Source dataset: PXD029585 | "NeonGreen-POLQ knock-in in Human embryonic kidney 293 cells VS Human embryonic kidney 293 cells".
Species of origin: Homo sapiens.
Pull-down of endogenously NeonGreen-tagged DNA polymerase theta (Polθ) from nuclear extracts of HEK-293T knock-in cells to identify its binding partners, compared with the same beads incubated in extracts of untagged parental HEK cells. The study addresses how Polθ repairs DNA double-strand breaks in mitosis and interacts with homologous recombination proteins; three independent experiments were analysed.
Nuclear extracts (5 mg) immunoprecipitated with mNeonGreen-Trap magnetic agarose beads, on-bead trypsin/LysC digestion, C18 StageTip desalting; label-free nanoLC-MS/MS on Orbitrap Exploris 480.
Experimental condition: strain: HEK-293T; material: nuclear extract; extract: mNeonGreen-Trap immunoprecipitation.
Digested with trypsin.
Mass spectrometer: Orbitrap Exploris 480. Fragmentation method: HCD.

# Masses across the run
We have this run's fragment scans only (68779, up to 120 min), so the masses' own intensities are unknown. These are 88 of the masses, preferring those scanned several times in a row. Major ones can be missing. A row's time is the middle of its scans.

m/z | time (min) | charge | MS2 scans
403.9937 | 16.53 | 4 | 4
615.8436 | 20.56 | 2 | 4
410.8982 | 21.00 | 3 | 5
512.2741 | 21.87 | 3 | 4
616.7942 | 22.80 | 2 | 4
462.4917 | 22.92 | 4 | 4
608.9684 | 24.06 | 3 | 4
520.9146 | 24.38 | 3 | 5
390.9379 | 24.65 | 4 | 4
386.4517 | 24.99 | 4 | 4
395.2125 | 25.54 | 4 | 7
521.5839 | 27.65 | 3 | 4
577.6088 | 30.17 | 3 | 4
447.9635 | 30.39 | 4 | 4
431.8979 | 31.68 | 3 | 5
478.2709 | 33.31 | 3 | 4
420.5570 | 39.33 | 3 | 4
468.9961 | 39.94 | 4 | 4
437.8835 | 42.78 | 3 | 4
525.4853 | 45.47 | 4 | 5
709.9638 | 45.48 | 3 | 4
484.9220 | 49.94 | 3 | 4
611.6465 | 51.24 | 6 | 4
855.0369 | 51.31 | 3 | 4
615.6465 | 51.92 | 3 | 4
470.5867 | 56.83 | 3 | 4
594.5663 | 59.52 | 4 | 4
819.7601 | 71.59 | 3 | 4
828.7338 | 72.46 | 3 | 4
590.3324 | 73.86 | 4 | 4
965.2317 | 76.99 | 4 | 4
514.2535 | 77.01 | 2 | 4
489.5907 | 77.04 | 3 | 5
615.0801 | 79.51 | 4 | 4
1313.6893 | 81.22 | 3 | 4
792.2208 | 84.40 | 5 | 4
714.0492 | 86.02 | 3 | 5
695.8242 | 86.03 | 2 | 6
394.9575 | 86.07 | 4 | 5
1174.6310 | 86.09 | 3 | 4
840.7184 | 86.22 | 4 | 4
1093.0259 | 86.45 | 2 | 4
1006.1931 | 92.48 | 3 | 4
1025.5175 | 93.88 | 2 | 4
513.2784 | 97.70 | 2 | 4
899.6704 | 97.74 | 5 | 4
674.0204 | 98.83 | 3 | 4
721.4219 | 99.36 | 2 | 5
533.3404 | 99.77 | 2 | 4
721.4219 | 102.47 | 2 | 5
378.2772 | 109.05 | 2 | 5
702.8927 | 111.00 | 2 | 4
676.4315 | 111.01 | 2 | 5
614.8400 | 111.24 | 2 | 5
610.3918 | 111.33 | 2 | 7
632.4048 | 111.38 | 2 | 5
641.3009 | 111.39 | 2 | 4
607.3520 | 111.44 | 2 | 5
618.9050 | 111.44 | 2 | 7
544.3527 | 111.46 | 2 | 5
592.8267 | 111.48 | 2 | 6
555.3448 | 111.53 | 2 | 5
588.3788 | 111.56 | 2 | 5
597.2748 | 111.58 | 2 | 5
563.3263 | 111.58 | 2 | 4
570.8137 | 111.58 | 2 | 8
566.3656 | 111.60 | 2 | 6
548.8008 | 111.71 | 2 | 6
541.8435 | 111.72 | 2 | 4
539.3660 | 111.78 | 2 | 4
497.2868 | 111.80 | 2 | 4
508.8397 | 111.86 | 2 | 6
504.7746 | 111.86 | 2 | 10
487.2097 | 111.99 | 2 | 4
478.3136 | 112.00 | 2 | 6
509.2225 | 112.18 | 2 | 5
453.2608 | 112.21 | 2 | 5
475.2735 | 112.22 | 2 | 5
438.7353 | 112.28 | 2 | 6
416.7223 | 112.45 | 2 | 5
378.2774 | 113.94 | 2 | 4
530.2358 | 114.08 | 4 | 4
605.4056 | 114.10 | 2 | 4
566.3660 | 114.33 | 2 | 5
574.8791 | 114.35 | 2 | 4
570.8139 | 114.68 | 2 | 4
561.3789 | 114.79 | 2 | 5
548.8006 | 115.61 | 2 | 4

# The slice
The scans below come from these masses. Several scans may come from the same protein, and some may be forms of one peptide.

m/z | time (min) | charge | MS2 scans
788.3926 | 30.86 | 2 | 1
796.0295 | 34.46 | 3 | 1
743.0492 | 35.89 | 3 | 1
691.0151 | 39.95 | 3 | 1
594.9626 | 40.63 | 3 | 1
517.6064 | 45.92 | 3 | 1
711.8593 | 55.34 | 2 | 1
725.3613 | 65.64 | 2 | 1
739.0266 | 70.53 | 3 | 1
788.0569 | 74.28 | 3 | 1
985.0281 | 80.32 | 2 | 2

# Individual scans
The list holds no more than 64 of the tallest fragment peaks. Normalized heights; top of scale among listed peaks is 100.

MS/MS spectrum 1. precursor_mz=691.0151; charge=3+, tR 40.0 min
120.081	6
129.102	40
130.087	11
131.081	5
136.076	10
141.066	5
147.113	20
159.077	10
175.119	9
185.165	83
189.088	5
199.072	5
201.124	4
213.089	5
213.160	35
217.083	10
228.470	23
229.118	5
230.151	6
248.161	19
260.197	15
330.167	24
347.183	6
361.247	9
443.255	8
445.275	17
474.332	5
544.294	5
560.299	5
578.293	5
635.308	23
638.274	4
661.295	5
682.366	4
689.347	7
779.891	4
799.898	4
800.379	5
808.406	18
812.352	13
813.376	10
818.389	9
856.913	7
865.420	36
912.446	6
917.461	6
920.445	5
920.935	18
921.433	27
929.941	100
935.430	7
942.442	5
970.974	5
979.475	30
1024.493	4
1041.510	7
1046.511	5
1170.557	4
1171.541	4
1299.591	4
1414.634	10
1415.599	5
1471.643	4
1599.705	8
ID: IVENGQERVEVEEDGQLK
How sure: 99%
Source protein: DnaJ homolog subfamily B member 6 (DNAJB6, O75190) (or a close relative)
Assignments: 147.11 = y_1+; 260.20 = y_2+; 445.28 = y_4+; 560.30 = y_5+; 689.35 = y_6+; 818.39 = y_7+; 917.46 = y_8+; 1046.51 = y_9+; 779.89 = y_13++; 808.41 = y_14++; 865.42 = y_15++; 929.94 = y_16++; 979.48 = y_17++; 213.16 = b_2+; 129.10 = y_1-H2O+; 130.09 = y_1-NH3+; 800.38 = y_7-H2O+; 856.91 = y_15-NH3++; 920.94 = y_16-H2O++; 921.43 = y_16-NH3++; 970.97 = y_17-NH3++; 185.17 = a_2+; 201.12 = int. VE-CO; 229.12 = int. VE

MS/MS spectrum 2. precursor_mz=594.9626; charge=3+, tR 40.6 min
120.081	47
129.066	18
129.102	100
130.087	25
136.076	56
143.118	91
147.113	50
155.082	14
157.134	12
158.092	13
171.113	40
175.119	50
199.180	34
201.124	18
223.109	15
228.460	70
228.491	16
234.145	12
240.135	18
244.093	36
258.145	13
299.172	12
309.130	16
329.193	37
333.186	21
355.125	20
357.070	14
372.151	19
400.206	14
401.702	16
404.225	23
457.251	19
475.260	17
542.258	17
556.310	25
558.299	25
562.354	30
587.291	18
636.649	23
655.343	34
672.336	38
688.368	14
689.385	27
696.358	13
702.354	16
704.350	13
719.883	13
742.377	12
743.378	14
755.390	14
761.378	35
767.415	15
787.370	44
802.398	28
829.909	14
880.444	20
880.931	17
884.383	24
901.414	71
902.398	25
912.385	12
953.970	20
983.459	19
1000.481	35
ID: AVQDQLQVNDNTQGPR
How sure: 99%
Source protein: Nesprin-3 (SYNE3, Q6ZMZ3)
Assignments: 175.12 = y_1+; 329.19 = y_3+; 457.25 = y_4+; 558.30 = y_5+; 672.34 = y_6+; 787.37 = y_7+; 901.41 = y_8+; 1000.48 = y_9+; 171.11 = b_2+; 299.17 = b_3+; 542.26 = b_5+; 655.34 = b_6+; 158.09 = y_1-NH3+; 884.38 = y_8-NH3+; 983.46 = y_9-NH3+; 143.12 = a_2+; 372.15 = int. QDQ

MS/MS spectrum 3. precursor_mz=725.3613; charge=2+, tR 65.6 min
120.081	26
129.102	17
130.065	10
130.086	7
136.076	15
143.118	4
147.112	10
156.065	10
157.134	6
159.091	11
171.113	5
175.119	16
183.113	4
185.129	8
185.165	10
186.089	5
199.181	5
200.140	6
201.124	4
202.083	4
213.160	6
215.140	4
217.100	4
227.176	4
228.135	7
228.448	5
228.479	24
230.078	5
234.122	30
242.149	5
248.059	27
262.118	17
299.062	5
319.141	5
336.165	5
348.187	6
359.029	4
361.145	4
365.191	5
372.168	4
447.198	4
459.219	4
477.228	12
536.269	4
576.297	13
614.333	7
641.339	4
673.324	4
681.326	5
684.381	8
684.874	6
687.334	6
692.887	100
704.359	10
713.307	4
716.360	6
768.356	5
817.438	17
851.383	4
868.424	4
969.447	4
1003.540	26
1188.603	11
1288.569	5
ID: NFGQWLQVENSK
How sure: 99%
Source protein: Nesprin-3 (SYNE3, Q6ZMZ3)
Assignments: 147.11 = y_1+; 348.19 = y_3+; 477.23 = y_4+; 576.30 = y_5+; 704.36 = y_6+; 817.44 = y_7+; 1188.60 = y_10+; 262.12 = b_2+; 319.14 = b_3+; 447.20 = b_4+; 129.10 = y_1-H2O+; 130.09 = y_1-NH3+; 459.22 = y_4-H2O+; 687.33 = y_6-NH3+; 234.12 = a_2+; 716.36 = parent-H2O++; 372.17 = int. GQW; 120.08 = Imm-F; 159.09 = Imm-W

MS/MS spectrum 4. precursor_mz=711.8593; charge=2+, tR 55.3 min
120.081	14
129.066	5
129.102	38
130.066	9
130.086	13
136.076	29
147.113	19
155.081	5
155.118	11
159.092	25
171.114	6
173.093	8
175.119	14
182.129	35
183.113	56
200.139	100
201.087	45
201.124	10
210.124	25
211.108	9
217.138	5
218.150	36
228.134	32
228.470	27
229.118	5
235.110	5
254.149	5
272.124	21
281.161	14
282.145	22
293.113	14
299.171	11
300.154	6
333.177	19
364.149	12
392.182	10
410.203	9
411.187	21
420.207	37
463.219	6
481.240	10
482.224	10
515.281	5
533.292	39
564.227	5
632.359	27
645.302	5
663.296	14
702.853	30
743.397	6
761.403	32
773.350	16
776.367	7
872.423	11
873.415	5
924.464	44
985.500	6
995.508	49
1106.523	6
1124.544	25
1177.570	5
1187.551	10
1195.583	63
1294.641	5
ID: QVAEAYEVLSDAK
How sure: 99%
Source protein: DnaJ homolog subfamily B member 6 (DNAJB6, O75190) (or a close relative)
Assignments: 147.11 = y_1+; 218.15 = y_2+; 333.18 = y_3+; 420.21 = y_4+; 533.29 = y_5+; 632.36 = y_6+; 761.40 = y_7+; 924.46 = y_8+; 995.51 = y_9+; 1124.54 = y_10+; 1195.58 = y_11+; 1294.64 = y_12+; 228.13 = b_2+; 299.17 = b_3+; 129.10 = y_1-H2O+; 130.09 = y_1-NH3+; 201.12 = y_2-NH3+; 515.28 = y_5-H2O+; 743.40 = y_7-H2O+; 1106.52 = y_10-H2O+; 1177.57 = y_11-H2O+; 210.12 = b_2-H2O+; 211.11 = b_2-NH3+; 281.16 = b_3-H2O+; 282.15 = b_3-NH3+; 410.20 = b_4-H2O+; 411.19 = b_4-NH3+; 481.24 = b_5-H2O+; 482.22 = b_5-NH3+; 773.35 = b_7-H2O+; 872.42 = b_8-H2O+; 985.50 = b_9-H2O+; 1187.55 = b_11-H2O+; 200.14 = a_2+; 702.85 = parent-H2O++; 171.11 = int. VA; 173.09 = int. AE-CO; 201.09 = int. AE; 229.12 = int. EV; 272.12 = int. AEA; 293.11 = int. YE; 300.15 = int. VAE; 364.15 = int. EAY; 392.18 = int. YEV; 463.22 = int. AYEV; 136.08 = Imm-Y

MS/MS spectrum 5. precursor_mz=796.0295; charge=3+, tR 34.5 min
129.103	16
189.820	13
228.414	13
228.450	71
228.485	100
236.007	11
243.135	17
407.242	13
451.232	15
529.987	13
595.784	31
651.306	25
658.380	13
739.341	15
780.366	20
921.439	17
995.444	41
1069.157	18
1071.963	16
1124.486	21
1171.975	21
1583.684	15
ID: LEAHRGEAGPGDAESQEAEFER as its M+1 isotope
How sure: 90%
Source protein: Nesprin-3 (SYNE3, Q6ZMZ3)
Assignments: 651.31 = y_5+; 780.37 = y_6+; 995.44 = y_8+; 1124.49 = y_9+; 1071.96 = y_20++; 243.14 = b_2+; 451.23 = b_4+; 921.44 = b_9+; 595.78 = b_12++; 739.34 = b_15++

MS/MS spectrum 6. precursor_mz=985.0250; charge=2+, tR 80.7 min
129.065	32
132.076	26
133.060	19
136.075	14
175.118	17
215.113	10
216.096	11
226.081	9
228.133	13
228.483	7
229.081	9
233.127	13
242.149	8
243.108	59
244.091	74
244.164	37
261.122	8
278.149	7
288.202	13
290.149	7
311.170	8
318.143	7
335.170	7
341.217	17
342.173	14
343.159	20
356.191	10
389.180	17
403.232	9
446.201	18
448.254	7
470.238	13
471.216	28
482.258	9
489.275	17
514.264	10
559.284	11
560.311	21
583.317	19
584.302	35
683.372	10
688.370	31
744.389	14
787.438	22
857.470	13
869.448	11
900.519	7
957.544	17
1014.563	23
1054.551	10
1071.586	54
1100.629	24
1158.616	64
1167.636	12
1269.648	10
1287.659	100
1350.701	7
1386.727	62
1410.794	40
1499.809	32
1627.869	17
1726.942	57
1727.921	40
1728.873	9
ID: unassigned

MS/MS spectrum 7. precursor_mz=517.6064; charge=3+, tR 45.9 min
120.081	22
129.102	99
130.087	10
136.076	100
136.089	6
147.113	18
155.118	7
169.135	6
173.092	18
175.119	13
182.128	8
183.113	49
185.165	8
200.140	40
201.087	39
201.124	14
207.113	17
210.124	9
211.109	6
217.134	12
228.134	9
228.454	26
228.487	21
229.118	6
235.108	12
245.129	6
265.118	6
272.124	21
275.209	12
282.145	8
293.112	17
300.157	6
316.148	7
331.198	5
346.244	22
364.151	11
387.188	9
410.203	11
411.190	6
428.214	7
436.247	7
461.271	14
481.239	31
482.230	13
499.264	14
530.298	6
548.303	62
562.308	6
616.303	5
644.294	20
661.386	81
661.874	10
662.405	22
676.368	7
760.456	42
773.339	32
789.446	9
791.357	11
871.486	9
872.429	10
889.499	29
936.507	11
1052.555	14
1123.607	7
Relative to scan 4, the neutral mass is about 128.09 Da heavier. Shared peaks include scan 4's b_2+ and y_1+. Moved by the same mass: that scan's y_2+ to 346.24 (y_3+ here), y_3+ to 461.27 (y_4+ here), y_4+ to 548.30 (y_5+ here), y_5+ to 661.39 (y_6+ here), y_6+ to 760.46 (y_7+ here).
ID: QVAEAYEVLSDAKK
How sure: 99%
Source protein: DnaJ homolog subfamily B member 6 (DNAJB6, O75190) (or a close relative)
Assignments: 147.11 = y_1+; 275.21 = y_2+; 346.24 = y_3+; 461.27 = y_4+; 548.30 = y_5+; 661.39 = y_6+; 331.20 = y_6++; 760.46 = y_7+; 889.50 = y_8+; 1052.56 = y_9+; 1123.61 = y_10+; 562.31 = y_10++; 228.13 = b_2+; 428.21 = b_4+; 791.36 = b_7+; 129.10 = y_1-H2O+; 130.09 = y_1-NH3+; 530.30 = y_5-H2O+; 871.49 = y_8-H2O+; 436.25 = y_8-H2O++; 210.12 = b_2-H2O+; 211.11 = b_2-NH3+; 282.15 = b_3-NH3+; 410.20 = b_4-H2O+; 411.19 = b_4-NH3+; 481.24 = b_5-H2O+; 773.34 = b_7-H2O+; 200.14 = a_2+; 173.09 = int. AE-CO; 183.11 = int. LS-H2O; 201.09 = int. AE; 201.12 = int. LS; 207.11 = int. AY-CO; 229.12 = int. EV; 235.11 = int. AY; 265.12 = int. YE-CO; 272.12 = int. AEA; 293.11 = int. YE; 300.16 = int. VAE; 316.15 = int. LSD; 364.15 = int. EAY; 387.19 = int. LSDA; 136.08 = Imm-Y

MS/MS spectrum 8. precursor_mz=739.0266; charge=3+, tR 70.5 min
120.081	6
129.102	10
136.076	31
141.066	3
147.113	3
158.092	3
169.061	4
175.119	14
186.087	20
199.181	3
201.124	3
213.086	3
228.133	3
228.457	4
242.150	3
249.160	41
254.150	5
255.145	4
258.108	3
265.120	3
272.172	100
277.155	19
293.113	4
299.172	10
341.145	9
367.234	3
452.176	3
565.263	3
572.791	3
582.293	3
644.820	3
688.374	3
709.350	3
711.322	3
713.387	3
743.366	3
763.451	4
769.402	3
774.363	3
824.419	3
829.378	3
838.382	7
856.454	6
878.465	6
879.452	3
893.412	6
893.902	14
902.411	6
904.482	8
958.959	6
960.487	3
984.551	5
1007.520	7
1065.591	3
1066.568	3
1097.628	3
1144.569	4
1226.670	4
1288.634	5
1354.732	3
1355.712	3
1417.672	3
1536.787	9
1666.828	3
ID: ANLLQEEEGSHEDFSQLLR
How sure: 99%
Source protein: Nesprin-3 (SYNE3, Q6ZMZ3)
Assignments: 175.12 = y_1+; 763.45 = y_6+; 878.47 = y_7+; 1007.52 = y_8+; 1144.57 = y_9+; 572.79 = y_9++; 1288.63 = y_11+; 644.82 = y_11++; 1417.67 = y_12+; 709.35 = y_12++; 838.38 = y_14++; 902.41 = y_15++; 958.96 = y_16++; 186.09 = b_2+; 299.17 = b_3+; 829.38 = y_14-H2O++; 893.41 = y_15-H2O++; 893.90 = y_15-NH3++; 169.06 = b_2-NH3+; 158.09 = a_2+; 120.08 = Imm-F
Another precursor seems to contribute: LYEPDQLQELKIENLDPR, charge 3, m/z 738.39; its peaks: 272.17 = y_2+; 277.16 = b_2+; 743.37 = y_6+; 856.45 = y_7+; 984.55 = y_8+; 1097.63 = y_9+; 1226.67 = y_10+; 1354.73 = y_11+

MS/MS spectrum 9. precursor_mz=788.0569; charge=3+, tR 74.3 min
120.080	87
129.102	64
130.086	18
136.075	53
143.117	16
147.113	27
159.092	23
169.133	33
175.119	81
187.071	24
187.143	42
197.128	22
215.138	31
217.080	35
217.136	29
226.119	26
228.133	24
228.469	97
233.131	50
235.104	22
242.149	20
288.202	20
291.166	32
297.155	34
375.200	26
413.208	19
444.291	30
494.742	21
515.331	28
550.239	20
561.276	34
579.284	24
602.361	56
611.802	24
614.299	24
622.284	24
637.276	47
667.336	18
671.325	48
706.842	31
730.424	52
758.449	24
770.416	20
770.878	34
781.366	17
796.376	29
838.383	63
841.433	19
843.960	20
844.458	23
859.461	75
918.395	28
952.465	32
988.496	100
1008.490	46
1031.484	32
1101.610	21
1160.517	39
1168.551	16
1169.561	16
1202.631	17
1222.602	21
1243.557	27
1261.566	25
ID: DFPRGEESLETLEEQSAGVIR
How sure: 99%
Source protein: Nesprin-3 (SYNE3, Q6ZMZ3)
Assignments: 175.12 = y_1+; 288.20 = y_2+; 444.29 = y_4+; 515.33 = y_5+; 602.36 = y_6+; 730.42 = y_7+; 859.46 = y_8+; 988.50 = y_9+; 1202.63 = y_11+; 918.40 = b_8+; 1031.48 = b_9+; 1160.52 = b_10+; 1261.57 = b_11+; 1243.56 = b_11-H2O+; 622.28 = b_11-H2O++; 235.10 = a_2+; 228.13 = int. AGV; 120.08 = Imm-F

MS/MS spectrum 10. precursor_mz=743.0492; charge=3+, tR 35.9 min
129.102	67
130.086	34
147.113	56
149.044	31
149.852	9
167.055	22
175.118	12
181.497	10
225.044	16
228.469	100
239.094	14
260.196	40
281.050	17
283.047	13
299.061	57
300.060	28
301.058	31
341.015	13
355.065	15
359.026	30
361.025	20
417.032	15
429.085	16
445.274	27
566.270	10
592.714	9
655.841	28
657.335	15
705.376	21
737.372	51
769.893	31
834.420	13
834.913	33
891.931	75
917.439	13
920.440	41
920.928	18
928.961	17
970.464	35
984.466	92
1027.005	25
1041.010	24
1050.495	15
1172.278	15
Relative to scan 1, the neutral mass is about 156.10 Da heavier. Recurring here: scan 1's y_1+, y_2+ and y_4+.
ID: RIVENGQERVEVEEDGQLK
How sure: 90%
Source protein: DnaJ homolog subfamily B member 6 (DNAJB6, O75190) (or a close relative)
Assignments: 147.11 = y_1+; 260.20 = y_2+; 445.27 = y_4+; 655.84 = b_11++; 705.38 = b_12++; 769.89 = b_13++; 834.42 = b_14++; 891.93 = b_15++; 920.44 = b_16++; 984.47 = b_17++; 1041.01 = b_18++; 129.10 = y_1-H2O+; 130.09 = y_1-NH3+; 920.93 = y_16-H2O++; 970.46 = y_17-H2O++; 1027.01 = y_18-H2O++; 737.37 = parent-NH3+++

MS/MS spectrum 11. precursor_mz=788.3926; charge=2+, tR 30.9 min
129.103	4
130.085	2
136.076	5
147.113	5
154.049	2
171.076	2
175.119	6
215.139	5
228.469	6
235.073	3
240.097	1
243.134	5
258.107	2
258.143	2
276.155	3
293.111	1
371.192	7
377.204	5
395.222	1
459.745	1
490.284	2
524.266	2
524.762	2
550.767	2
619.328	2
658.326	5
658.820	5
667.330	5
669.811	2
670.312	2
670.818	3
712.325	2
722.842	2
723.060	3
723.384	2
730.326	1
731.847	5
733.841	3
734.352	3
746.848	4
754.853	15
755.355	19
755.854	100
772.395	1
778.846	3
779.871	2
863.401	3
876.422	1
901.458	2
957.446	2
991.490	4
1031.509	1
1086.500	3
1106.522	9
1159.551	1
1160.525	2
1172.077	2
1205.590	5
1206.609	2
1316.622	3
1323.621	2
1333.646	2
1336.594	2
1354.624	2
ID: IEQVDKEDEITEK
How sure: 99%
Source protein: Nucleolar protein 58 (NOP58, Q9Y2X3)
Assignments: 147.11 = y_1+; 276.16 = y_2+; 377.20 = y_3+; 490.28 = y_4+; 619.33 = y_5+; 734.35 = y_6+; 863.40 = y_7+; 991.49 = y_8+; 1106.52 = y_9+; 1205.59 = y_10+; 1333.65 = y_11+; 667.33 = y_11++; 731.85 = y_12++; 243.13 = b_2+; 371.19 = b_3+; 957.45 = b_8+; 1086.50 = b_9+; 129.10 = y_1-H2O+; 130.09 = y_1-NH3+; 258.14 = y_2-H2O+; 1316.62 = y_11-NH3+; 658.33 = y_11-H2O++; 658.82 = y_11-NH3++; 722.84 = y_12-H2O++; 215.14 = a_2+; 779.87 = parent-NH3++

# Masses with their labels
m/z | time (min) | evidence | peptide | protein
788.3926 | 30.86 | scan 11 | IEQVDKEDEITEK | NOP58
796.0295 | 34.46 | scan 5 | LEAHRGEAGPGDAESQEAEFER as its M+1 isotope | SYNE3
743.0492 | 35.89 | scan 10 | RIVENGQERVEVEEDGQLK | DNAJB6 (or a close relative)
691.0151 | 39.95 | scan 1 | IVENGQERVEVEEDGQLK | DNAJB6 (or a close relative)
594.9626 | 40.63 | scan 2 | AVQDQLQVNDNTQGPR | SYNE3
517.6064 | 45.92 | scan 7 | QVAEAYEVLSDAKK | DNAJB6 (or a close relative)
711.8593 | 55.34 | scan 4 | QVAEAYEVLSDAK | DNAJB6 (or a close relative)
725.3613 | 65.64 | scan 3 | NFGQWLQVENSK | SYNE3
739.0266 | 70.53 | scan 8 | ANLLQEEEGSHEDFSQLLR | SYNE3
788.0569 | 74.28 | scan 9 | DFPRGEESLETLEEQSAGVIR | SYNE3
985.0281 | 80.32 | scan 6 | unlabelled | -

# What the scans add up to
- Scans 1, 4, 7 and 10: 4 peptides of DnaJ homolog subfamily B member 6 (DNAJB6, O75190). These scans cover residues 48-61 and 207-225 of its 326 residues. Each could also come from a close relative.
- Scans 2, 3, 5, 8 and 9: 5 peptides of Nesprin-3 (SYNE3, Q6ZMZ3). These scans cover residues 22-37, 268-288, 671-692 and 793-823 of its 975 residues.